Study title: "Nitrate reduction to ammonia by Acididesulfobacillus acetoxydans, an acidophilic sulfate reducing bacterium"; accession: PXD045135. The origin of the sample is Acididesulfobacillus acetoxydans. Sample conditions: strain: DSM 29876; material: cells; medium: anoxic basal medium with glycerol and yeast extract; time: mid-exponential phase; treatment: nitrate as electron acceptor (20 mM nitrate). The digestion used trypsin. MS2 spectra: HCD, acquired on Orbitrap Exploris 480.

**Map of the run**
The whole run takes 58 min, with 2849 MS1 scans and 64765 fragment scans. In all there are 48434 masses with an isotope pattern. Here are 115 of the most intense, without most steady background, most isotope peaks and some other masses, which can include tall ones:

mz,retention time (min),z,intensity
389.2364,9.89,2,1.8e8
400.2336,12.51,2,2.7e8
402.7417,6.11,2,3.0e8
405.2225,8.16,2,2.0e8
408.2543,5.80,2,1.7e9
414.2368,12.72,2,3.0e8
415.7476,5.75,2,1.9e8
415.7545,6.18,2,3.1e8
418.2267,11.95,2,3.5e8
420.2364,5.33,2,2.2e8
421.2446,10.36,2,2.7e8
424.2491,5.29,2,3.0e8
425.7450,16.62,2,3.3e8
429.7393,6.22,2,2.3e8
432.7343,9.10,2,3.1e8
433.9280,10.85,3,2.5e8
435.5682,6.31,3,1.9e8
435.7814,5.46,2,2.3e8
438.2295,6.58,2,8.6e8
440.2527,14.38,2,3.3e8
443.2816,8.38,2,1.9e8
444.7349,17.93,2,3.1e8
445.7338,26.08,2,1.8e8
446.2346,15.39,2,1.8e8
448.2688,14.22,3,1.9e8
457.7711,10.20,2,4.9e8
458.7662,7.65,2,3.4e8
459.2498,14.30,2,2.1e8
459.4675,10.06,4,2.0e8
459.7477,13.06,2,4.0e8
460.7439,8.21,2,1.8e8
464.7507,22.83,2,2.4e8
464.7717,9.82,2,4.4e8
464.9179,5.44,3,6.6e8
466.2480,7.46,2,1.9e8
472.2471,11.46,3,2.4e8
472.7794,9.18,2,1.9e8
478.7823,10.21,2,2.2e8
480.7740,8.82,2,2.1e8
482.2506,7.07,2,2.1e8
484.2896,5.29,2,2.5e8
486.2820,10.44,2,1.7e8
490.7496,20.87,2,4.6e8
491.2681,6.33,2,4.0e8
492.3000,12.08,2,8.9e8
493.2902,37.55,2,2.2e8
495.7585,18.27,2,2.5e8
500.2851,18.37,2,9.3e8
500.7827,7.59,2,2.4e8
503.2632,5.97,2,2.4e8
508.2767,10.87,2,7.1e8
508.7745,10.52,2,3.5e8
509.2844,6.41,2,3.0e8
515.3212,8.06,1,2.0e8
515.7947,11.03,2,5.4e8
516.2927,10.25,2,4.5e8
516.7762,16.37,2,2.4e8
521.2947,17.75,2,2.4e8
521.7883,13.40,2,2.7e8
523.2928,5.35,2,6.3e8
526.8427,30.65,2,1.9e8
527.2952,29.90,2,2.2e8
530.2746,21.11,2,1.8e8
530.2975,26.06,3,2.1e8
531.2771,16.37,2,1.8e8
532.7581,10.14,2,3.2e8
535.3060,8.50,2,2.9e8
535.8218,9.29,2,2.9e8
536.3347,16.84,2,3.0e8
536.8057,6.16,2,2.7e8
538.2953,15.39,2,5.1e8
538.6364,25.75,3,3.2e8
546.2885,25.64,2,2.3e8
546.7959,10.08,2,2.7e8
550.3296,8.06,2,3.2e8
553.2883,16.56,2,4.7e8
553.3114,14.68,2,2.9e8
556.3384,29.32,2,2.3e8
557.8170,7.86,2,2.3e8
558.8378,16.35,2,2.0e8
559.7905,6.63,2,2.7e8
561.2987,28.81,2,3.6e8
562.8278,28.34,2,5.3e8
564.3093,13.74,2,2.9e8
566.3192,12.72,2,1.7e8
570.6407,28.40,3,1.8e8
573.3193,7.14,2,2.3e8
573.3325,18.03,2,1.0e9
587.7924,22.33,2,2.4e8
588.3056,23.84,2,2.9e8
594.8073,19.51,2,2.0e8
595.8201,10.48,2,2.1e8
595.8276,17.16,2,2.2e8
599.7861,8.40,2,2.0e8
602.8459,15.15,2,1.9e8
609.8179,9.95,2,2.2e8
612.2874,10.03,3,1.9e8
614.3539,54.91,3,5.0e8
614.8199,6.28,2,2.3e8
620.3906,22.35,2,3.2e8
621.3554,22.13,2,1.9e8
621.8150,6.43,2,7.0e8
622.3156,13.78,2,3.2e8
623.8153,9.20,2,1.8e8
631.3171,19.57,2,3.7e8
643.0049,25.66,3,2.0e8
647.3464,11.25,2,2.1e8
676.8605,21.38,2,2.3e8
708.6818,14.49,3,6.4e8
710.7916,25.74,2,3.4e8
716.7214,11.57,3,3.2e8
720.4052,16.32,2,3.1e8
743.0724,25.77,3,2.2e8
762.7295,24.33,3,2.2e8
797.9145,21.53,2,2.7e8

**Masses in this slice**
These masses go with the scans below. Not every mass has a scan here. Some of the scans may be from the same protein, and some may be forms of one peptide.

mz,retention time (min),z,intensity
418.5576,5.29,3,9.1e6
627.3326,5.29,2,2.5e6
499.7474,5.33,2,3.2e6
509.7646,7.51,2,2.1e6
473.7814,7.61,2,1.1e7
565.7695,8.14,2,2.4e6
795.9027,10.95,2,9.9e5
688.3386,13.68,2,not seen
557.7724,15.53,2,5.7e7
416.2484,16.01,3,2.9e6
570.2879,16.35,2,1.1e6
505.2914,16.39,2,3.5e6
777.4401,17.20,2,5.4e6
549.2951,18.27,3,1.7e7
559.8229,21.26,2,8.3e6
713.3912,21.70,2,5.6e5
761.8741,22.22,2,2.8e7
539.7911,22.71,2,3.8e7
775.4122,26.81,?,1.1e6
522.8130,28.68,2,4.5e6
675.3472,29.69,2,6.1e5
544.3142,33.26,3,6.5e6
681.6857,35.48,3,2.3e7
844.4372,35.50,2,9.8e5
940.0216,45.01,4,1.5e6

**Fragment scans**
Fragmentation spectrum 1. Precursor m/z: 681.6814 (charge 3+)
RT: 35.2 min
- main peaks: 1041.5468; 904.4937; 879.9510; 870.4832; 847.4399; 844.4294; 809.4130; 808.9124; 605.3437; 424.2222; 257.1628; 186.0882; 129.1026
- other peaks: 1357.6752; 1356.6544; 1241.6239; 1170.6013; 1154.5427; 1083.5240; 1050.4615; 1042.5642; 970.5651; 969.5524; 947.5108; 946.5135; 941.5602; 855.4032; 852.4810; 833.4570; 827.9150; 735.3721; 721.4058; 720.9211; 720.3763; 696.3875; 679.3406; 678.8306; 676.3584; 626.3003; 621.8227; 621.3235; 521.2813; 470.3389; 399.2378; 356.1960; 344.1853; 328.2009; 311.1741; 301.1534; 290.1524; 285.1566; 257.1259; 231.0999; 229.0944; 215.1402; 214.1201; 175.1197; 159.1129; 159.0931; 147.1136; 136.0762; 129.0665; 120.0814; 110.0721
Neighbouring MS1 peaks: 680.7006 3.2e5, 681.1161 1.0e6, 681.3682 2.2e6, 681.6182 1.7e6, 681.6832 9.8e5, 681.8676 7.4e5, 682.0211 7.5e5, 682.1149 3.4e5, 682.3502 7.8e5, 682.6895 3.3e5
Interpreted peaks: 175.1197 y1, 605.3437 y5, 720.3763 y6, 833.4570 y7, 904.4937 y8, 1041.5468 y9, 521.2813 y9 2+, 1170.6013 y10, 1241.6239 y11, 621.3235 y11 2+, 1356.6544 y12, 678.8306 y12 2+, 735.3721 y13 2+, 808.9124 y14 2+, 844.4294 y15 2+, 879.9510 y16 2+, 129.0665 b2, 186.0882 b3, 285.1566 b4, 356.1960 b5, 257.1628 a4, 328.2009 a5, 214.1201 internal-GGV, 290.1524 internal-AAF, 110.0721 H immonium, 120.0814 F immonium, 136.0762 Y immonium, 621.8227 y11 2+ M+1, 809.4130 y14 2+ M+1
First choice: AGGVAAFIDAEHALDPVYAR 90%
From: Protein RecA (recA, A0A8S0WQA3)
Further peaks fit a co-eluting peptide: EIARPFVGVVNSYTELVPGHMHLR (4+, m/z 681.12): 847.4399 y7, 870.4832 b8, 946.5135 y8, 969.5524 b9

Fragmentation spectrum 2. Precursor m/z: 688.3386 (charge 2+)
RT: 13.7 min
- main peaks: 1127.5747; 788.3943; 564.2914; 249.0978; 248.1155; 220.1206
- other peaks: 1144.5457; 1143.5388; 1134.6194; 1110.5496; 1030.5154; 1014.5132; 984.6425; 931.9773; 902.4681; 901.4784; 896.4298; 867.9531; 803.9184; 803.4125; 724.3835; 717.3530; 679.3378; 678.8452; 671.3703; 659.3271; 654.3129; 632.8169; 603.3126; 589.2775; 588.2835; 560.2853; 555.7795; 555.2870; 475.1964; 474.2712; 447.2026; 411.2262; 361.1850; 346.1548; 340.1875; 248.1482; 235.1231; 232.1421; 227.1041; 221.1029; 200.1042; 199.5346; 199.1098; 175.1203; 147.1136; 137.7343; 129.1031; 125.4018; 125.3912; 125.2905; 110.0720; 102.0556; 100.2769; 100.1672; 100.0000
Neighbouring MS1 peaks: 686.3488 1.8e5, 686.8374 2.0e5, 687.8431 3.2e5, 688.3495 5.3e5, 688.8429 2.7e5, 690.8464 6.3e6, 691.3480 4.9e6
Interpreted peaks: 175.1203 y1, 232.1421 y2, 361.1850 y3, 474.2712 y4, 603.3126 y5, 717.3530 y6, 788.3943 y7, 901.4784 y8, 1030.5154 y9, 1127.5747 y10, 564.2914 y10 2+, 632.8169 y11 2+, 249.0978 b2, 346.1548 b3, 475.1964 b4, 588.2835 b5, 659.3271 b6, 1144.5457 b10, 1110.5496 y10-NH3, 555.2870 y10-H2O 2+, 555.7795 y10-NH3 2+, 221.1029 a2, 447.2026 a4, 560.2853 a5, 679.3378 precursor-H2O 2+, 199.1098 internal-PE-CO, 227.1041 internal-PE, 340.1875 internal-PEI, 411.2262 internal-PEIA, 654.3129 internal-PEIANE, 102.0556 E immonium, 110.0720 H immonium
First choice: [Gln->pyro-Glu]-QHPEIANEIEGR 99%
From: Protein RecA (recA, A0A8S0WQA3)

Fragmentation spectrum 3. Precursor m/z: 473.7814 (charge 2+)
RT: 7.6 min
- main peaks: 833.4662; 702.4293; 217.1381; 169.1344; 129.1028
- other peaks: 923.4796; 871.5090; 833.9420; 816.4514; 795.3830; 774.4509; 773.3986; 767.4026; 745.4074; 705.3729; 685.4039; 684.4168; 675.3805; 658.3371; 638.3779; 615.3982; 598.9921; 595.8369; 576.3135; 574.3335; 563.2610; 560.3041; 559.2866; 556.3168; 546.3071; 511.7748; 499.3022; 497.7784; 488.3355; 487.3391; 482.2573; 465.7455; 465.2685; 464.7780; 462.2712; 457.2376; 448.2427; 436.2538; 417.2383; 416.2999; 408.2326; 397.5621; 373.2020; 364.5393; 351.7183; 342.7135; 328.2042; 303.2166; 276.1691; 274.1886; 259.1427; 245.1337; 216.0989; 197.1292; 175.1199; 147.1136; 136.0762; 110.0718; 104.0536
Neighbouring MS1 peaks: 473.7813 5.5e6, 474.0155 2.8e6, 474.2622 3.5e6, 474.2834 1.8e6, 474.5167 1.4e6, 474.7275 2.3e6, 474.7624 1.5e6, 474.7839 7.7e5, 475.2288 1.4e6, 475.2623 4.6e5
Interpreted peaks: 147.1136 y1, 303.2166 y2, 416.2999 y3, 487.3391 y4, 615.3982 y5, 702.4293 y6, 351.7183 y6 2+, 833.4662 y7, 417.2383 y7 2+, 245.1337 b2, 129.1028 y1-H2O, 684.4168 y6-H2O, 685.4039 y6-NH3, 342.7135 y6-H2O 2+, 816.4514 y7-NH3, 408.2326 y7-H2O 2+, 217.1381 a2, 464.7780 precursor-H2O 2+, 465.2685 precursor-NH3 2+, 216.0989 internal-SQ, 104.0536 M immonium
First choice: LMSQALRK 99%
From: Protein RecA (recA, A0A8S0WQA3)
Further peaks fit a co-eluting peptide: VKGTVDREHPVVNSVTR (4+, m/z 474.01): 175.1199 y1, 276.1691 y2, 462.2712 y4, 576.3135 y5, 675.3805 y6, 774.4509 y7, 871.5090 y8

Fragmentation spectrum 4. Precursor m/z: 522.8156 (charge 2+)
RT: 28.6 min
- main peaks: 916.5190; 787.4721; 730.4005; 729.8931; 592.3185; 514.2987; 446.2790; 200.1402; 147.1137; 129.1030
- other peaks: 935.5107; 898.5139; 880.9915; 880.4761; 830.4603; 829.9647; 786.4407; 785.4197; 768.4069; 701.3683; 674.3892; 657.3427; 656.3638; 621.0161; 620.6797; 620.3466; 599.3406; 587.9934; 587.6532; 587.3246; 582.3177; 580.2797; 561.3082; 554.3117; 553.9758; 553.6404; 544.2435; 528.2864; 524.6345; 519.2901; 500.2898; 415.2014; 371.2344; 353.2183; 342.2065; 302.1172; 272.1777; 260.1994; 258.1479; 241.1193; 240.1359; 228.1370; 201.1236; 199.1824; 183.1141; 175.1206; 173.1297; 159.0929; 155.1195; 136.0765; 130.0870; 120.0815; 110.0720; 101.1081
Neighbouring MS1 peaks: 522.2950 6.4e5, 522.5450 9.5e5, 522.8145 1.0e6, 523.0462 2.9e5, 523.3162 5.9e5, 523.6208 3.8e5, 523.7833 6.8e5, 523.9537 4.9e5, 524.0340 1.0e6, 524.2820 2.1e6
Interpreted peaks: 147.1137 y1, 260.1994 y2, 446.2790 y3, 561.3082 y4, 674.3892 y5, 787.4721 y6, 916.5190 y7, 258.1479 b2, 371.2344 b3, 599.3406 b5, 785.4197 b6, 898.5139 b7, 129.1030 y1-H2O, 130.0870 y1-NH3, 656.3638 y5-H2O, 240.1359 b2-H2O, 241.1193 b2-NH3, 353.2183 b3-H2O, 582.3177 b5-NH3, 768.4069 b6-NH3, 880.4761 b7-H2O, 101.1081 a1, 514.2987 precursor-NH3 2+, 302.1172 internal-DW, 342.2065 internal-LID, 415.2014 internal-IDW, 528.2864 internal-LIDW, 159.0929 W immonium
First choice: KELIDWLK 90%
From: 8-amino-7-oxononanoate synthase (DEACI_1361, A0A8S0W2I6)

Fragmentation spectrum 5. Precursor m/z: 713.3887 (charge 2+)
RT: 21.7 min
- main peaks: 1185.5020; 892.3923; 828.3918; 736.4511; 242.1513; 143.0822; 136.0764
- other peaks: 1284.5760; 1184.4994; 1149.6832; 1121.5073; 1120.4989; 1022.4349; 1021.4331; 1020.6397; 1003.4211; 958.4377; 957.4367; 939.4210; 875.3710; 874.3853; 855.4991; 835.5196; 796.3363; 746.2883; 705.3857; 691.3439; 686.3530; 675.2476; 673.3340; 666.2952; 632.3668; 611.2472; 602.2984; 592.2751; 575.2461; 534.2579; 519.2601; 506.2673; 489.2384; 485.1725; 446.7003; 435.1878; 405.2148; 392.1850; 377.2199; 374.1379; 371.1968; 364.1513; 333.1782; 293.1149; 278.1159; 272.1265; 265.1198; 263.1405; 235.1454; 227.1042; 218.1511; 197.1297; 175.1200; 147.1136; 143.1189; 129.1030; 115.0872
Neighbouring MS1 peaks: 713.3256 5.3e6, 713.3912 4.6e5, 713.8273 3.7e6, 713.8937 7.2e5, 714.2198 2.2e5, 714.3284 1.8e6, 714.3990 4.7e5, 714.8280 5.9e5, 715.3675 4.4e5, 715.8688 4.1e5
Interpreted peaks: 147.1136 y1, 855.4991 y8, 129.1030 y1-H2O
First choice: TGQQGVPVIDINGK 60%
From: Glutaredoxin (DEACI_2470, A0A8S0WZ48), if the peptide is right
Further peaks fit a co-eluting peptide: AAVYEPEM[Oxidation]WDAK (2+, m/z 713.32): 143.0822 b2, 218.1511 y2, 242.1513 b3, 333.1782 y3, 405.2148 b4, 519.2601 y4, 534.2579 b5, 666.2952 y5, 892.3923 y7, 1021.4331 y8, 1184.4994 y9

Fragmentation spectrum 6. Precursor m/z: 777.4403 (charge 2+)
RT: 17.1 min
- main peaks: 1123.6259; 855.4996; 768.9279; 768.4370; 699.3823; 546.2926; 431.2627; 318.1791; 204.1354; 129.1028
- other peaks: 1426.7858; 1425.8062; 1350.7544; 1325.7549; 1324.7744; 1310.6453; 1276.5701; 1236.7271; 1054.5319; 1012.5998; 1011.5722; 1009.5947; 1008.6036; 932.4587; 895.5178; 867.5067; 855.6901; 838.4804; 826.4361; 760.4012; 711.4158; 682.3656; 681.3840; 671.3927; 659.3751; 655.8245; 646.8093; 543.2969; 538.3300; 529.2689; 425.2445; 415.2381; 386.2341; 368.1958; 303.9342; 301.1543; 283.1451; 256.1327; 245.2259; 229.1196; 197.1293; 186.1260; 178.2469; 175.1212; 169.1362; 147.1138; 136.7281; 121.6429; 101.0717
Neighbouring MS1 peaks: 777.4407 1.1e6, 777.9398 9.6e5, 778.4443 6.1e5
Interpreted peaks: 147.1138 y1, 204.1354 y2, 318.1791 y3, 431.2627 y4, 546.2926 y5, 659.3751 y6, 855.4996 y8, 1011.5722 y10, 1425.8062 y14, 415.2381 b4, 543.2969 b5, 699.3823 b7, 895.5178 b9, 1008.6036 b10, 1123.6259 b11, 1236.7271 b12, 1350.7544 b13, 129.1028 y1-H2O, 186.1260 y2-H2O, 301.1543 y3-NH3, 529.2689 y5-NH3, 838.4804 y8-NH3, 681.3840 b7-H2O, 682.3656 b7-NH3, 671.3927 a7, 867.5067 a9, 768.4370 precursor-H2O 2+, 768.9279 precursor-NH3 2+, 169.1362 internal-VP-CO, 197.1293 internal-VP, 229.1196 internal-ID, 425.2445 internal-PVID, 538.3300 internal-PVIDI, 101.0717 Q immonium
First choice: KTGQQGVPVIDINGK 99%
From: Glutaredoxin (DEACI_2470, A0A8S0WZ48)

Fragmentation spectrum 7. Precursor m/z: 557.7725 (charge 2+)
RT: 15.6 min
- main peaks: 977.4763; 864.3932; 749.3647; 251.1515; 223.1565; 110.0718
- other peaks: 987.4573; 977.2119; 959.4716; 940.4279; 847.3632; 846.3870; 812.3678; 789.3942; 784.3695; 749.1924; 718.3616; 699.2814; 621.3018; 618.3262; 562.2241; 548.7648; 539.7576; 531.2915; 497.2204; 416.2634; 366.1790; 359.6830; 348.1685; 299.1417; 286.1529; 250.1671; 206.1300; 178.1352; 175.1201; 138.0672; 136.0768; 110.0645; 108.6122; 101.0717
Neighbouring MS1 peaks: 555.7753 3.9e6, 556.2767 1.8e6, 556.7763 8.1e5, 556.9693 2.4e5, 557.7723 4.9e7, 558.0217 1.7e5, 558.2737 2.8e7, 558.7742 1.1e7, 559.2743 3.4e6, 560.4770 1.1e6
Interpreted peaks: 175.1201 y1, 416.2634 y3, 531.2915 y4, 618.3262 y5, 749.3647 y6, 864.3932 y7, 977.4763 y8, 251.1515 b2, 366.1790 b3, 497.2204 b4, 699.2814 b6, 812.3678 b7, 940.4279 b8, 286.1529 y2-NH3, 846.3870 y7-H2O, 847.3632 y7-NH3, 959.4716 y8-H2O, 348.1685 b3-H2O, 223.1565 a2, 784.3695 a7, 548.7648 precursor-H2O 2+, 101.0717 Q immonium, 110.0718 H immonium
First choice: HLDMSDLQR 99%
From: 8-amino-7-oxononanoate synthase (DEACI_1361, A0A8S0W2I6)

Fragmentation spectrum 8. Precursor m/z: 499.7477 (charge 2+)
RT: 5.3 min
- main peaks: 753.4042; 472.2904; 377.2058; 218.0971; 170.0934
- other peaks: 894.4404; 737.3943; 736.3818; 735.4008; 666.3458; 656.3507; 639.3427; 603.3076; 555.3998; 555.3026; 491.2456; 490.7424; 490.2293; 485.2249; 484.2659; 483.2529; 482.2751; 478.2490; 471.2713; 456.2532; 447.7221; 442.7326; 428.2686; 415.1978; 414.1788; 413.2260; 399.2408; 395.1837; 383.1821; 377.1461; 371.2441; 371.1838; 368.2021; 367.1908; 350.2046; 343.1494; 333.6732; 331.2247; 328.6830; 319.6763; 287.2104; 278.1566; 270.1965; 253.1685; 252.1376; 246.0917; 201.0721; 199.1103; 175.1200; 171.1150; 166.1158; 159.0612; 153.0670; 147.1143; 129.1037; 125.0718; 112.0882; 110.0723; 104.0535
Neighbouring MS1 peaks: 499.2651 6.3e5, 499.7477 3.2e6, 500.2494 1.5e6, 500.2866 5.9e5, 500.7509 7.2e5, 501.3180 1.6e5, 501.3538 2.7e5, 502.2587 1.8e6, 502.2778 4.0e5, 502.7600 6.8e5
Interpreted peaks: 175.1200 y1, 413.2260 y3, 484.2659 y4, 555.3026 y5, 278.1566 y5 2+, 656.3507 y6, 328.6830 y6 2+, 753.4042 y7, 377.2058 y7 2+, 246.0917 b2, 343.1494 b3, 319.6763 y6-H2O 2+, 735.4008 y7-H2O, 736.3818 y7-NH3, 368.2021 y7-H2O 2+, 218.0971 a2, 490.7424 precursor-H2O 2+, 171.1150 internal-PT-CO, 199.1103 internal-PT, 104.0535 M immonium, 110.0723 H immonium, 112.0882 R-NH3 immonium, 491.2456 precursor-H2O 2+ M+1
First choice: NMPTAAHTR 99%
From: 8-amino-7-oxononanoate synthase (DEACI_1361, A0A8S0W2I6)

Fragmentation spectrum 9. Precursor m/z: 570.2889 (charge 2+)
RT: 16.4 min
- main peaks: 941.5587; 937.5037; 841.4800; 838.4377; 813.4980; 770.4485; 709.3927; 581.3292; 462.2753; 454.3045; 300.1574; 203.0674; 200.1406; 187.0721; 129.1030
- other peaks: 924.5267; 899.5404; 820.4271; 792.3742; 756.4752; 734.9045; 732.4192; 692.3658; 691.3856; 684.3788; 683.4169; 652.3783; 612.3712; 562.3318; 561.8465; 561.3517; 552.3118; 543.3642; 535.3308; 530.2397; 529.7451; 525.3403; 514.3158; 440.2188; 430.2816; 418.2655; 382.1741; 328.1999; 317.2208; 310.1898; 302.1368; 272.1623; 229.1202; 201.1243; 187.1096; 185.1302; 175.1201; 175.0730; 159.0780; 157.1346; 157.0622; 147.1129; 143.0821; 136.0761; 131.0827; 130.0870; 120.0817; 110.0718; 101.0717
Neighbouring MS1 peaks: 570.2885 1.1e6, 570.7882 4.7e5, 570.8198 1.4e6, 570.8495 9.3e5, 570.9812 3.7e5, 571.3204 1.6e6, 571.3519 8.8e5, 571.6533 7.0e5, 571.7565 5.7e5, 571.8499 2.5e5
Interpreted peaks: 147.1129 y1, 317.2208 y3, 418.2655 y4, 581.3292 y5, 709.3927 y6, 838.4377 y7, 937.5037 y8, 203.0674 b2, 302.1368 b3, 129.1030 y1-H2O, 130.0870 y1-NH3, 691.3856 y6-H2O, 692.3658 y6-NH3, 820.4271 y7-H2O, 175.0730 a2, 272.1623 internal-TGI, 101.0717 Q immonium, 136.0761 Y immonium
First choice: SDVEQYTGIK 99%
From: Asp23 family (DEACI_2503, A0A8S0W8V8)
Further peaks fit a co-eluting peptide: DALASASAPPIK (2+, m/z 570.82): 187.0721 b2, 300.1574 b3, 454.3045 y4, 525.3403 y5, 612.3712 y6, 683.4169 y7, 770.4485 y8, 841.4800 y9

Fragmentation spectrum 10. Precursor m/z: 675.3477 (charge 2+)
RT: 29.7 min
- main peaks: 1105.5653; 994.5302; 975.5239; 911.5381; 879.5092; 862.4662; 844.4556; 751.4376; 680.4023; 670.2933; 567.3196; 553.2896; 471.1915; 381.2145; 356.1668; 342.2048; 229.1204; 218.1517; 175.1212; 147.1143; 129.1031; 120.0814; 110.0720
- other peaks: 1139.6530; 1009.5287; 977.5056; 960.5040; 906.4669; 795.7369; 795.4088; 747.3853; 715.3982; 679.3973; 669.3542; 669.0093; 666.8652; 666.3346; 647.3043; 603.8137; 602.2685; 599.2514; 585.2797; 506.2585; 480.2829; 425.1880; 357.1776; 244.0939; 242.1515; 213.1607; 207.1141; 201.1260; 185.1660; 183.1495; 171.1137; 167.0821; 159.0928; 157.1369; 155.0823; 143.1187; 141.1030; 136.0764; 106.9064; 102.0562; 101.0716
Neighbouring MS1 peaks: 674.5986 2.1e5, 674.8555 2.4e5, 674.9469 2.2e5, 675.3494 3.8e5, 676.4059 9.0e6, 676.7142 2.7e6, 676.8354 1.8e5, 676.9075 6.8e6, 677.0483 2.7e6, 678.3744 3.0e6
Interpreted peaks: 147.1143 y1, 218.1517 y2, 381.2145 y3, 480.2829 y4, 567.3196 y5, 680.4023 y6, 751.4376 y7, 879.5092 y8, 994.5302 y9, 356.1668 b3, 471.1915 b4, 599.2514 b5, 670.2933 b6, 129.1031 y1-H2O, 201.1260 y2-NH3, 862.4662 y8-NH3, 977.5056 y9-NH3, 666.3346 precursor-H2O 2+, 357.1776 internal-LDQ, 101.0716 Q immonium, 102.0562 E immonium, 136.0764 Y immonium
First choice: [Glu->pyro-Glu]-EMLDQALSVYAK 75%
From: 8-amino-7-oxononanoate synthase (DEACI_1361, A0A8S0W2I6), if the peptide is right

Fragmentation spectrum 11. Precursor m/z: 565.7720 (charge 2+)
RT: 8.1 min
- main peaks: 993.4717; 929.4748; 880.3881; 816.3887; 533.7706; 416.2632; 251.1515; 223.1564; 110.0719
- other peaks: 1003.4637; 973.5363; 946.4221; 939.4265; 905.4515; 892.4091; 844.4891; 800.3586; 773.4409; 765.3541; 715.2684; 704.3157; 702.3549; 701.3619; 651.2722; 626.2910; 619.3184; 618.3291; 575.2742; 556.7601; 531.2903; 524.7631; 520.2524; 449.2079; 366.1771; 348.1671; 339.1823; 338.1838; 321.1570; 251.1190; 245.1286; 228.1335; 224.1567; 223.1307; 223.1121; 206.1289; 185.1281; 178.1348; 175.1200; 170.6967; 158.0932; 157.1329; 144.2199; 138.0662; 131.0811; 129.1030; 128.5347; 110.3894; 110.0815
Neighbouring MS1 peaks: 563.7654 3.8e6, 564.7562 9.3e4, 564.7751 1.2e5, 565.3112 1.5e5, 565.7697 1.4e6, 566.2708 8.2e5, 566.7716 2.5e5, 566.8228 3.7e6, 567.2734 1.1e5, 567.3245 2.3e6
Compared with scan 7, the neutral mass is about 16.00 Da heavier. Shared peaks include scan 7's b2, b3, y1, y3, y4 and y5. Shifted by that mass: scan 7's b6 to 715.2684, y6 to 765.3541, y7 to 880.3881, y8 to 993.4717.
Interpreted peaks: 175.1200 y1, 416.2632 y3, 531.2903 y4, 618.3291 y5, 765.3541 y6, 880.3881 y7, 993.4717 y8, 251.1515 b2, 366.1771 b3, 715.2684 b6, 158.0932 y1-NH3, 701.3619 y6-CH4SO, 816.3887 y7-CH4SO, 929.4748 y8-CH4SO, 348.1671 b3-H2O, 651.2722 b6-CH4SO, 223.1564 a2, 338.1838 a3, 533.7706 precursor-CH4SO 2+, 556.7601 precursor-H2O 2+, 110.0719 H immonium
First choice: HLDM[Oxidation]SDLQR 99%
From: 8-amino-7-oxononanoate synthase (DEACI_1361, A0A8S0W2I6)

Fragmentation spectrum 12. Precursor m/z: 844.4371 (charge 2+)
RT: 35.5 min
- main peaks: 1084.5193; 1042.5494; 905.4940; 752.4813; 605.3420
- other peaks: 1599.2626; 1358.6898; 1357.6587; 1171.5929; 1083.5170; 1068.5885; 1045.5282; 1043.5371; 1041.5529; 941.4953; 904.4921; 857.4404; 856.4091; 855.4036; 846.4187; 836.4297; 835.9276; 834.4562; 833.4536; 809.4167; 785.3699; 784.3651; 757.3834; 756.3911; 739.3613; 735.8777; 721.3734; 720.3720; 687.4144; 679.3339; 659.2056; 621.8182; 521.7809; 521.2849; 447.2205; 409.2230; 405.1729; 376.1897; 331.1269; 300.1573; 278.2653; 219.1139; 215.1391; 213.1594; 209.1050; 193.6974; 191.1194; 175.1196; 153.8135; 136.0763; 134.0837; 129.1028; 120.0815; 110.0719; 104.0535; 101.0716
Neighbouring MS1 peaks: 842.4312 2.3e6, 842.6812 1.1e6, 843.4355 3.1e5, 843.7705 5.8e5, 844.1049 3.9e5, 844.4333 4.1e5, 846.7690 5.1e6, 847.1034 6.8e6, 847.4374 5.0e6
Compared with scan 1, the neutral mass is about 355.16 Da lighter. The two peak together, so the shorter may have broken off the longer in the ion source. The peaks in common include that scan's y1, y5, y6, y7, y8, y9 and y9 2+.
Interpreted peaks: 175.1196 y1, 409.2230 y3, 605.3420 y5, 720.3720 y6, 833.4536 y7, 904.4921 y8, 1041.5529 y9, 521.2849 y9 2+, 219.1139 b2, 784.3651 b7, 855.4036 b8, 1083.5170 b10, 191.1194 a2, 300.1573 internal-IDA, 376.1897 internal-FID, 110.0719 H immonium, 120.0815 F immonium, 136.0763 Y immonium
First choice: AFIDAEHALDPVYAR 90%
From: Protein RecA (recA, A0A8S0WQA3)

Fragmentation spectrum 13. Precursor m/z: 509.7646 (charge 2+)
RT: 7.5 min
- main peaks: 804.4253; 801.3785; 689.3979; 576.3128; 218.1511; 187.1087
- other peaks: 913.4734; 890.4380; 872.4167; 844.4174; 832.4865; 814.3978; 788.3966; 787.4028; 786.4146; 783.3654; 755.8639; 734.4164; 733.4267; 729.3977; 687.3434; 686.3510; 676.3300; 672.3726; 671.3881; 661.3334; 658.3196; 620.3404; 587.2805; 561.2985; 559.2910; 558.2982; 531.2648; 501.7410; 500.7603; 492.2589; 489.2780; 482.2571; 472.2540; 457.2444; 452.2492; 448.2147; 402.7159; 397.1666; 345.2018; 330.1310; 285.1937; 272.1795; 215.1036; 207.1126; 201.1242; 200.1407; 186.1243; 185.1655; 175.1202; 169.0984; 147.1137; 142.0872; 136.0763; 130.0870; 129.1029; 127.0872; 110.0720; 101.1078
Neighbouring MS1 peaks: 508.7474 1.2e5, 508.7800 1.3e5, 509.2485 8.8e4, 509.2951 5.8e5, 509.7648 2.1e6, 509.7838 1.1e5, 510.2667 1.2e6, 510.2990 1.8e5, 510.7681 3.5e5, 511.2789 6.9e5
Interpreted peaks: 147.1137 y1, 218.1511 y2, 489.2780 y4, 576.3128 y5, 689.3979 y6, 345.2018 y6 2+, 804.4253 y7, 402.7159 y7 2+, 452.2492 y8 2+, 215.1036 b2, 330.1310 b3, 686.3510 b6, 801.3785 b7, 872.4167 b8, 129.1029 y1-H2O, 130.0870 y1-NH3, 200.1407 y2-H2O, 201.1242 y2-NH3, 472.2540 y4-NH3, 558.2982 y5-H2O, 559.2910 y5-NH3, 671.3881 y6-H2O, 672.3726 y6-NH3, 786.4146 y7-H2O, 787.4028 y7-NH3, 783.3654 b7-H2O, 187.1087 a2, 844.4174 a8, 500.7603 precursor-H2O 2+, 101.1078 K immonium
First choice: DVDISRDAK 99%
From: Glutaredoxin (DEACI_2470, A0A8S0WZ48)

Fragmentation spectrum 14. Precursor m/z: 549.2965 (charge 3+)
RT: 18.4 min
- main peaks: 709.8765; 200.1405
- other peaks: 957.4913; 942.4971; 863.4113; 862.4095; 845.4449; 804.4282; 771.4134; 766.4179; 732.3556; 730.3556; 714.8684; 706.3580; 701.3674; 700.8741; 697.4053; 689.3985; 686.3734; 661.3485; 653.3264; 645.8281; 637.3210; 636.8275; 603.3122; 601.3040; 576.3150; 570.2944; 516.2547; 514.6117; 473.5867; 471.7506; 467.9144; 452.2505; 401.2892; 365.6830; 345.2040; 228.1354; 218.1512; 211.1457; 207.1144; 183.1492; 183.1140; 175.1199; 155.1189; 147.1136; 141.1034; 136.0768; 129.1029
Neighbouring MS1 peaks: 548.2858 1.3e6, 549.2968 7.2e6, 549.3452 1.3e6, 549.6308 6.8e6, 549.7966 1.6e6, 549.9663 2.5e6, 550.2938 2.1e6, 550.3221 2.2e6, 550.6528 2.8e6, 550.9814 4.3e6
Relative to scan 13, this peptide measures about 627.35 Da heavier. Shared peaks include scan 13's y1, y2, y5, y6, y6 2+, y7 and y8 2+. Moved by the same mass: scan 13's b3 to 957.4913 (b8 here).
Interpreted peaks: 147.1136 y1, 218.1512 y2, 576.3150 y5, 689.3985 y6, 345.2040 y6 2+, 804.4282 y7, 452.2505 y8 2+, 661.3485 y11 2+, 709.8765 y12 2+, 473.5867 y12 3+, 766.4179 y13 2+, 228.1354 b2, 957.4913 b8, 714.8684 b12 2+, 129.1029 y1-H2O, 700.8741 y12-H2O 2+, 701.3674 y12-NH3 2+, 570.2944 b10-H2O 2+, 706.3580 b12-NH3 2+, 200.1405 a2, 183.1492 internal-IP-CO, 211.1457 internal-IP, 730.3556 internal-PFRDVD
First choice: NIPFRDVDISRDAK 99%
From: Glutaredoxin (DEACI_2470, A0A8S0WZ48)
Further peaks fit a co-eluting peptide: GVPLEEVEAR (2+, m/z 549.80): 175.1199 y1, 603.3122 y5, 732.3556 y6, 845.4449 y7, 942.4971 y8

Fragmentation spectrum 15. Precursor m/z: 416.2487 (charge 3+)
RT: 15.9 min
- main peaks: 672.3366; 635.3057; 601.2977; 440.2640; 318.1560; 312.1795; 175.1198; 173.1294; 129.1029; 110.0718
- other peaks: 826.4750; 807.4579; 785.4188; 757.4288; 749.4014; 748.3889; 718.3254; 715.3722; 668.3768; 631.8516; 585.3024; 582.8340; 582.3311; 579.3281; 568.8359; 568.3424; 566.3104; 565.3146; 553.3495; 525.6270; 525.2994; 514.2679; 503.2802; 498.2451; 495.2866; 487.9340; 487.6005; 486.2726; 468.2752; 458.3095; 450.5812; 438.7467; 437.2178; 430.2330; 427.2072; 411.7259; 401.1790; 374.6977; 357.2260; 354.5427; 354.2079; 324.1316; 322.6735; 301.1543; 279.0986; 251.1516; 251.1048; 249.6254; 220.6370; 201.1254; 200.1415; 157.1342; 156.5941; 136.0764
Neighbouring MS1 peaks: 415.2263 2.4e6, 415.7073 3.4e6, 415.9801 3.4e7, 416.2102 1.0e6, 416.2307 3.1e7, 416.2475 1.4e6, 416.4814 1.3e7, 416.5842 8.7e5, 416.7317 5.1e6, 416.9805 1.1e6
Interpreted peaks: 807.4579 y8, 129.1029 y1-H2O, 157.1342 a2, 136.0764 Y immonium
First choice: ALGVVGGYVAGRK 60%
From: 8-amino-7-oxononanoate synthase (DEACI_1361, A0A8S0W2I6), if the peptide is right
Further peaks fit a co-eluting peptide: SLREDALKLHADHR (4+, m/z 415.98): 175.1198 y1, 201.1254 b2, 312.1795 y2, 357.2260 b3, 427.2072 y3, 498.2451 y4, 601.2977 b5, 748.3889 y6, 785.4188 b7

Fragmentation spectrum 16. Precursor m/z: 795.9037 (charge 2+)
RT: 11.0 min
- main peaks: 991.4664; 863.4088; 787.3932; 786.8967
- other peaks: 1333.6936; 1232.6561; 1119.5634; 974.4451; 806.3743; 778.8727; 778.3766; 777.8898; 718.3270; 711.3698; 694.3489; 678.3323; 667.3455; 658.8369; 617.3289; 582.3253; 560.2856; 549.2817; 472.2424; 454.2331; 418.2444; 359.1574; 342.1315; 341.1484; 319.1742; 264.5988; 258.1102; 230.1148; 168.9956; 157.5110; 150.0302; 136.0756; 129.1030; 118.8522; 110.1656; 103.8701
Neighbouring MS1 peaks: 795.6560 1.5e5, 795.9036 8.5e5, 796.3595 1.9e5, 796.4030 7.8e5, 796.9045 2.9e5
Interpreted peaks: 319.1742 y3, 418.2444 y4, 549.2817 y5, 678.3323 y6, 863.4088 y8, 991.4664 y9, 1119.5634 y10, 560.2856 y10 2+, 1232.6561 y11, 1333.6936 y12, 667.3455 y12 2+, 258.1102 b2, 359.1574 b3, 472.2424 b4, 974.4451 y9-NH3, 658.8369 y12-NH3 2+, 341.1484 b3-H2O, 342.1315 b3-NH3, 454.2331 b4-H2O, 582.3253 b5-H2O, 711.3698 b6-NH3, 230.1148 a2, 786.8967 precursor-H2O 2+, 787.3932 precursor-NH3 2+
First choice: QETLKQGQEMVGSR 99%
From: Protein RecA (recA, A0A8S0WQA3)

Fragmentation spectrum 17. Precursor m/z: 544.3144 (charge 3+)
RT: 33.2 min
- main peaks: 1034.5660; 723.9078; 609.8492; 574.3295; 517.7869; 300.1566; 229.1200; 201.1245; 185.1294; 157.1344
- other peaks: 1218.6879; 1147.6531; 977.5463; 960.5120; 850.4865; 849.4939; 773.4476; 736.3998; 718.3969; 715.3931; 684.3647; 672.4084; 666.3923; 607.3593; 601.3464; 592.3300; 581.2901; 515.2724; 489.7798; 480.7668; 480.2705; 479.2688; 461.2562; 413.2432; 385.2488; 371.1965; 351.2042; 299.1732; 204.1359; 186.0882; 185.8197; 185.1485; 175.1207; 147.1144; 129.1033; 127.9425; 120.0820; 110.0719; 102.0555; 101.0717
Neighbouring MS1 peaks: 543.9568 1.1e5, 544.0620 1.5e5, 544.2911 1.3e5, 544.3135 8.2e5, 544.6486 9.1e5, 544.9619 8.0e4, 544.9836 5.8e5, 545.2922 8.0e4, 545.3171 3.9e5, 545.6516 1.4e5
Interpreted peaks: 147.1144 y1, 204.1359 y2, 351.2042 y3, 479.2688 y4, 607.3593 y5, 736.3998 y6, 849.4939 y7, 977.5463 y8, 1034.5660 y9, 517.7869 y9 2+, 1147.6531 y10, 574.3295 y10 2+, 1218.6879 y11, 609.8492 y11 2+, 666.3923 y12 2+, 723.9078 y13 2+, 185.1294 b2, 300.1566 b3, 413.2432 b4, 129.1033 y1-H2O, 461.2562 y4-H2O, 718.3969 y6-H2O, 960.5120 y8-NH3, 480.2705 y8-H2O 2+, 480.7668 y8-NH3 2+, 715.3931 y13-NH3 2+, 157.1344 a2, 385.2488 a4, 186.0882 internal-GQ, 201.1245 internal-LD-CO, 229.1200 internal-LD, 299.1732 internal-LGQ, 371.1965 internal-QIE, 101.0717 Q immonium, 102.0555 E immonium, 120.0820 F immonium
First choice: ALDIALGQIEKQFGK 99%
From: Protein RecA (recA, A0A8S0WQA3)

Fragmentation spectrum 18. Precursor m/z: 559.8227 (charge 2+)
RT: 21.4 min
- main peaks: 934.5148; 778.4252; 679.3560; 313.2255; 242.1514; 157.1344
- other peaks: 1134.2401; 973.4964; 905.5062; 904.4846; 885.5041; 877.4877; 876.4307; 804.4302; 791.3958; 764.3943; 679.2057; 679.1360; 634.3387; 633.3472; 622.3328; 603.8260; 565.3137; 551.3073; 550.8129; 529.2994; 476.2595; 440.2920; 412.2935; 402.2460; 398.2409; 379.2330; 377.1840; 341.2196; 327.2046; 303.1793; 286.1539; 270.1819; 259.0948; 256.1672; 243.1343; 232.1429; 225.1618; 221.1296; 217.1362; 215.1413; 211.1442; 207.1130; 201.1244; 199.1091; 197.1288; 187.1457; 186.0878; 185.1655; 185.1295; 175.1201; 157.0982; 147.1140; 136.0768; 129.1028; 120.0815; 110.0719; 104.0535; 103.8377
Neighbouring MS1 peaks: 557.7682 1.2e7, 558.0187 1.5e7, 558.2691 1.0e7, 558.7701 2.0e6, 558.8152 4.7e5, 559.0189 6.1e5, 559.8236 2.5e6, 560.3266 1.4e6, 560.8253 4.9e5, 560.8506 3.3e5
Interpreted peaks: 175.1201 y1, 232.1429 y2, 303.1793 y3, 402.2460 y4, 565.3137 y5, 622.3328 y6, 679.3560 y7, 778.4252 y8, 877.4877 y9, 934.5148 y10, 185.1295 b2, 242.1514 b3, 341.2196 b4, 440.2920 b5, 286.1539 y3-NH3, 157.1344 a2, 313.2255 a4, 412.2935 a5, 550.8129 precursor-H2O 2+, 551.3073 precursor-NH3 2+, 129.1028 internal-GV-CO, 157.0982 internal-GV, 256.1672 internal-GVV, 270.1819 internal-LGV, 377.1840 internal-VGGY, 136.0768 Y immonium
First choice: ALGVVGGYVAGR 99%
From: 8-amino-7-oxononanoate synthase (DEACI_1361, A0A8S0W2I6)

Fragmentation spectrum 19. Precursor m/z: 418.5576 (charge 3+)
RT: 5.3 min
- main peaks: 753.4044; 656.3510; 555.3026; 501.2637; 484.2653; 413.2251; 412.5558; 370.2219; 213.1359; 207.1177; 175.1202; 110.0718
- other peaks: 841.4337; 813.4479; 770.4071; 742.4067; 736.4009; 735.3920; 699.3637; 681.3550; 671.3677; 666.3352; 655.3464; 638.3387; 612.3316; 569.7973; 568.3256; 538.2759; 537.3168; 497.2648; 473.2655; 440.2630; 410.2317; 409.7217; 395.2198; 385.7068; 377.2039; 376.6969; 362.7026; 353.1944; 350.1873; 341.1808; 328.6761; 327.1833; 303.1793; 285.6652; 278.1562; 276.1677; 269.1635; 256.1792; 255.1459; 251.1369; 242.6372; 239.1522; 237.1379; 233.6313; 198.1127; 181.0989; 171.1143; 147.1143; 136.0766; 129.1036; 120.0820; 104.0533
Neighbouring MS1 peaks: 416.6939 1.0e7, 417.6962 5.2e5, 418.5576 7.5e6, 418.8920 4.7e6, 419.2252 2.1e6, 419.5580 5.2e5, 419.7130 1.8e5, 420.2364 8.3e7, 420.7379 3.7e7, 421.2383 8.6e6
Relative to scan 8, the neutral mass is about 255.17 Da heavier. Recurring here: that scan's y3, y4, y5, y5 2+, y6, y6 2+, y7 and y7 2+. Shifted by that mass: that scan's b2 to 501.2637 (b4 here).
Interpreted peaks: 175.1202 y1, 276.1677 y2, 413.2251 y3, 207.1177 y3 2+, 484.2653 y4, 242.6372 y4 2+, 555.3026 y5, 278.1562 y5 2+, 656.3510 y6, 328.6761 y6 2+, 753.4044 y7, 377.2039 y7 2+, 256.1792 b2, 370.2219 b3, 501.2637 b4, 251.1369 b4 2+, 699.3637 b6, 350.1873 b6 2+, 770.4071 b7, 385.7068 b7 2+, 841.4337 b8, 395.2198 y3-H2O, 198.1127 y3-H2O 2+, 233.6313 y4-H2O 2+, 538.2759 y5-NH3, 638.3387 y6-H2O, 735.3920 y7-H2O, 239.1522 b2-NH3, 353.1944 b3-NH3, 681.3550 b6-H2O, 341.1808 b6-H2O 2+, 376.6969 b7-H2O 2+, 473.2655 a4, 671.3677 a6, 742.4067 a7, 813.4479 a8, 412.5558 precursor-H2O 3+, 104.0533 M immonium, 110.0718 H immonium
First choice: VRNMPTAAHTR 99%
From: 8-amino-7-oxononanoate synthase (DEACI_1361, A0A8S0W2I6)

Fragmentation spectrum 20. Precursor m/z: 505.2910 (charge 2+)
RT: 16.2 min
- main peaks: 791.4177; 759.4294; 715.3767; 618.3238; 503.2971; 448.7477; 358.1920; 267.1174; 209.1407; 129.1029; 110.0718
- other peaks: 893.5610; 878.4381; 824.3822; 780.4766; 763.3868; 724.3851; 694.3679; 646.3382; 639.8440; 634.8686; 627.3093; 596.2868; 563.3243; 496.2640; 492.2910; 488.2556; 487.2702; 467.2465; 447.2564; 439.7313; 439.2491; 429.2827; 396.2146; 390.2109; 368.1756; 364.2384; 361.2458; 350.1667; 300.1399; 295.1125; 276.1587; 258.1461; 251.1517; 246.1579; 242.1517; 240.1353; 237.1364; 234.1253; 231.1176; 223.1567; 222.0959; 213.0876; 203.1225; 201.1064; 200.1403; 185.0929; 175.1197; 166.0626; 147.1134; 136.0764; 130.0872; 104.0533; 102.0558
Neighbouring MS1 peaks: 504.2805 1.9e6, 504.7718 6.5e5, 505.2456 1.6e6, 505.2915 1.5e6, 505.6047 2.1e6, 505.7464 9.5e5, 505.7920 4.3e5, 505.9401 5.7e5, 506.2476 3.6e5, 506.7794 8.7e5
Interpreted peaks: 147.1134 y1, 276.1587 y2, 646.3382 y5, 759.4294 y6, 448.7477 y7 2+, 251.1517 b2, 364.2384 b3, 492.2910 b4, 129.1029 y1-H2O, 130.0872 y1-NH3, 258.1461 y2-H2O, 223.1567 a2, 102.0558 E immonium, 110.0718 H immonium
First choice: LHLQLEEK 99%
From: 8-amino-7-oxononanoate synthase (DEACI_1361, A0A8S0W2I6)
Further peaks fit a co-eluting peptide: HVMVEKPMAMTLK (3+, m/z 505.60): 237.1364 b2, 361.2458 y3, 368.1756 b3, 467.2465 b4, 563.3243 y5, 596.2868 b5, 694.3679 y6, 724.3851 b6, 791.4177 y7

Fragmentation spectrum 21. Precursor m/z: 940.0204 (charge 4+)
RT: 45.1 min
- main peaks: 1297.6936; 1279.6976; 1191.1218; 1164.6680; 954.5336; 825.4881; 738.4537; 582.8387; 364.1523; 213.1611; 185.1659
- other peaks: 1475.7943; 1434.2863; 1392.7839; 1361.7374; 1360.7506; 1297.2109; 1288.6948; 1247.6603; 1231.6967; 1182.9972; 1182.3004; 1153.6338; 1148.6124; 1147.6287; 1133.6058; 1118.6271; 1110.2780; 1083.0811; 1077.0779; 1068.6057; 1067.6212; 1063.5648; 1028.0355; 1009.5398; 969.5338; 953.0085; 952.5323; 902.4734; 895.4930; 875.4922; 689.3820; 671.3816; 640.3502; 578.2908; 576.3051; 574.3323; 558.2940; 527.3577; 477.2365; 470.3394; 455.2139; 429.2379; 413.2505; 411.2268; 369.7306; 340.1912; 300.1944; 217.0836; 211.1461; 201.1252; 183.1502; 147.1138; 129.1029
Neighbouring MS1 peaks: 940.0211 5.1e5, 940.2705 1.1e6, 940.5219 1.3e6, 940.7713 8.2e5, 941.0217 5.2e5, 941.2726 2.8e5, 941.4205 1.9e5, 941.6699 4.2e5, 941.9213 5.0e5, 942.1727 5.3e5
Interpreted peaks: 147.1138 y1, 470.3394 y4, 527.3577 y5, 738.4537 y7, 369.7306 y7 2+, 825.4881 y8, 413.2505 y8 2+, 954.5336 y9, 1067.6212 y10, 1164.6680 y11, 582.8387 y11 2+, 1279.6976 y12, 640.3502 y12 2+, 1392.7839 y13, 1110.2780 y30 3+, 1182.3004 y32 3+, 213.1611 b2, 300.1944 b3, 429.2379 b4, 576.3051 b5, 689.3820 b6, 1118.6271 b10, 1247.6603 b11, 1133.6058 b20 2+, 1297.2109 b23 2+, 129.1029 y1-H2O, 1147.6287 y11-NH3, 574.3323 y11-NH3 2+, 1068.6057 y20-H2O 2+, 1475.7943 y27-NH3 2+, 411.2268 b4-H2O, 558.2940 b5-H2O, 671.3816 b6-H2O, 1288.6948 b23-NH3 2+, 185.1659 a2, 183.1502 internal-PL-CO, 201.1252 internal-LS, 211.1461 internal-PL, 217.0836 internal-SE, 340.1912 internal-PLE, 364.1523 internal-SEF, 455.2139 internal-DPLE, 477.2365 internal-LSEF
First choice: VLSEFLTTNLEDLKSKGLYNVIDPLESPNGPLIK 99%
From: 8-amino-7-oxononanoate synthase (DEACI_1361, A0A8S0W2I6)

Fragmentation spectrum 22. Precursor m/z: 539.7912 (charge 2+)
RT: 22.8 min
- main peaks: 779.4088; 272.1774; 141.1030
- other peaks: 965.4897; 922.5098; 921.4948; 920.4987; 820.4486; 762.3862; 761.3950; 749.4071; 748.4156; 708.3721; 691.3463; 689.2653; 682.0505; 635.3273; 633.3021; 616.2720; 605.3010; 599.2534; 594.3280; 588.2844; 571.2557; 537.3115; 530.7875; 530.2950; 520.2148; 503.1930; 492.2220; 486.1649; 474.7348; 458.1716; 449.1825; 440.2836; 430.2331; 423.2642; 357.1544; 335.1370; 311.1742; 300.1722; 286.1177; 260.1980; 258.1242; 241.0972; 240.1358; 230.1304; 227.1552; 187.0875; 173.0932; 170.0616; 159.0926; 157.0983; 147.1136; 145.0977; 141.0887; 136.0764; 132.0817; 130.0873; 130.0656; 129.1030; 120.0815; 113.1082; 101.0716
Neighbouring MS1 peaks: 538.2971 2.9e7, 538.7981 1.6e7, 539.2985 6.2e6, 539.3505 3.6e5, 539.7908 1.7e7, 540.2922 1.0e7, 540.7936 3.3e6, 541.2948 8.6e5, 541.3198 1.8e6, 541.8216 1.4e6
Interpreted peaks: 147.1136 y1, 260.1980 y2, 423.2642 y3, 537.3115 y4, 594.3280 y5, 708.3721 y6, 779.4088 y7, 965.4897 y8, 300.1722 b2, 129.1030 y1-H2O, 130.0873 y1-NH3, 691.3463 y6-NH3, 762.3862 y7-NH3, 474.7348 y8-NH3 2+, 272.1774 a2, 530.7875 precursor-H2O 2+, 230.1304 internal-WA-CO, 258.1242 internal-WA, 286.1177 internal-NGN, 335.1370 internal-GNY, 357.1544 internal-ANGN, 449.1825 internal-NGNY, 136.0764 Y immonium, 159.0926 W immonium
First choice: LWANGNYLK 99%
From: 8-amino-7-oxononanoate synthase (DEACI_1361, A0A8S0W2I6)

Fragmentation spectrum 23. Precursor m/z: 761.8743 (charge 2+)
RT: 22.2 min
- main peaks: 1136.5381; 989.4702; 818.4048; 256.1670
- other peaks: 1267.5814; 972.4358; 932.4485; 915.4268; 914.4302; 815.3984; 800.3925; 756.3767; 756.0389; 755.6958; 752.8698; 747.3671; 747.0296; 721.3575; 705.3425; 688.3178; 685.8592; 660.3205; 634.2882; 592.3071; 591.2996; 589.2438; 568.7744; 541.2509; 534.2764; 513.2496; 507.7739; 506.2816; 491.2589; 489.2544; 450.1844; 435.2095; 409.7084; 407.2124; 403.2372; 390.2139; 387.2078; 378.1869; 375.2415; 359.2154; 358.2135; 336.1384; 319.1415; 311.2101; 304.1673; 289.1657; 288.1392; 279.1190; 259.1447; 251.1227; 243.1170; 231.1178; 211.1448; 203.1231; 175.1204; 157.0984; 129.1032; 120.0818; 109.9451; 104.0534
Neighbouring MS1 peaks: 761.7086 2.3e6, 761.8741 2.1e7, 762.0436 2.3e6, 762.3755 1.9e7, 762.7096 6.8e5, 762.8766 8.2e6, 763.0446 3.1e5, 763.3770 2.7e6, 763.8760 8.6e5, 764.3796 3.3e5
Interpreted peaks: 175.1204 y1, 289.1657 y3, 390.2139 y4, 491.2589 y5, 592.3071 y6, 721.3575 y7, 818.4048 y8, 409.7084 y8 2+, 932.4485 y9, 989.4702 y10, 1136.5381 y11, 568.7744 y11 2+, 1267.5814 y12, 634.2882 y12 2+, 157.0984 b2, 256.1670 b3, 387.2078 b4, 534.2764 b5, 591.2996 b6, 705.3425 b7, 800.3925 y8-H2O, 914.4302 y9-H2O, 915.4268 y9-NH3, 972.4358 y10-NH3, 688.3178 b7-NH3, 129.1032 a2, 359.2154 a4, 506.2816 a5, 752.8698 precursor-H2O 2+, 203.1231 internal-VM-CO, 231.1178 internal-VM, 251.1227 internal-MF-CO, 279.1190 internal-MF, 288.1392 internal-GVM, 319.1415 internal-FGN, 336.1384 internal-MFG, 378.1869 internal-VMF, 435.2095 internal-GVMF, 450.1844 internal-MFGN, 104.0534 M immonium, 120.0818 F immonium
First choice: VGVMFGNPETTTGGR 99%
From: Protein RecA (recA, A0A8S0WQA3)

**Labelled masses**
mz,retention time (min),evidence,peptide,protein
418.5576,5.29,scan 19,VRNMPTAAHTR,8-amino-7-oxononanoate synthase (A0A8S0W2I6)
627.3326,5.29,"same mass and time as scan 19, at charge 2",VRNMPTAAHTR,8-amino-7-oxononanoate synthase (A0A8S0W2I6)
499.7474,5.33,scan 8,NMPTAAHTR,8-amino-7-oxononanoate synthase (A0A8S0W2I6)
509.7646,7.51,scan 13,DVDISRDAK,Glutaredoxin (A0A8S0WZ48)
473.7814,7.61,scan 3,LMSQALRK,recA
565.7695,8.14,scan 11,HLDM[Oxidation]SDLQR,8-amino-7-oxononanoate synthase (A0A8S0W2I6)
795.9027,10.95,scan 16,QETLKQGQEMVGSR,recA
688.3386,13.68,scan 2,[Gln->pyro-Glu]-QHPEIANEIEGR,recA
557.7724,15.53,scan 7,HLDMSDLQR,8-amino-7-oxononanoate synthase (A0A8S0W2I6)
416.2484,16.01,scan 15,ALGVVGGYVAGRK (uncertain),"8-amino-7-oxononanoate synthase (A0A8S0W2I6), if the peptide is right"
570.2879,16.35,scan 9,SDVEQYTGIK,Asp23 family (A0A8S0W8V8)
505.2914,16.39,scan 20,LHLQLEEK,8-amino-7-oxononanoate synthase (A0A8S0W2I6)
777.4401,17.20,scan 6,KTGQQGVPVIDINGK,Glutaredoxin (A0A8S0WZ48)
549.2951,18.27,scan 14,NIPFRDVDISRDAK,Glutaredoxin (A0A8S0WZ48)
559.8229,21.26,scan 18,ALGVVGGYVAGR,8-amino-7-oxononanoate synthase (A0A8S0W2I6)
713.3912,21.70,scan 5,TGQQGVPVIDINGK (uncertain),"Glutaredoxin (A0A8S0WZ48), if the peptide is right"
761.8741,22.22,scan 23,VGVMFGNPETTTGGR,recA
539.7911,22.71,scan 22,LWANGNYLK,8-amino-7-oxononanoate synthase (A0A8S0W2I6)
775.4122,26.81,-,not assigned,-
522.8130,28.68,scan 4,KELIDWLK,8-amino-7-oxononanoate synthase (A0A8S0W2I6)
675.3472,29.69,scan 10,[Glu->pyro-Glu]-EMLDQALSVYAK (uncertain),"8-amino-7-oxononanoate synthase (A0A8S0W2I6), if the peptide is right"
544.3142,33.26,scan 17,ALDIALGQIEKQFGK,recA
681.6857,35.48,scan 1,AGGVAAFIDAEHALDPVYAR,recA
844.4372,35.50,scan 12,AFIDAEHALDPVYAR,recA
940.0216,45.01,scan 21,VLSEFLTTNLEDLKSKGLYNVIDPLESPNGPLIK,8-amino-7-oxononanoate synthase (A0A8S0W2I6)

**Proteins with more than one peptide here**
- Scans 1, 2, 3, 12, 16, 17 and 23: 7 peptides of Protein RecA (recA, A0A8S0WQA3). These scans cover residues 9-23, 87-106, 171-178, 200-214, 229-242 and 312-323 of its 346 residues.
- Scans 4, 7, 8, 11, 18, 19, 20, 21 and 22: 8 peptides of 8-amino-7-oxononanoate synthase (DEACI_1361, A0A8S0W2I6). These scans cover residues 5-38, 88-95, 155-163, 245-264, 301-309 and 366-376 of its 396 residues. Scans 10 and 15 may belong here too.
- Scans 6, 13 and 14: 3 peptides of Glutaredoxin (DEACI_2470, A0A8S0WZ48). These scans cover residues 25-38 and 46-60 of its 78 residues. Scan 5 may belong here too.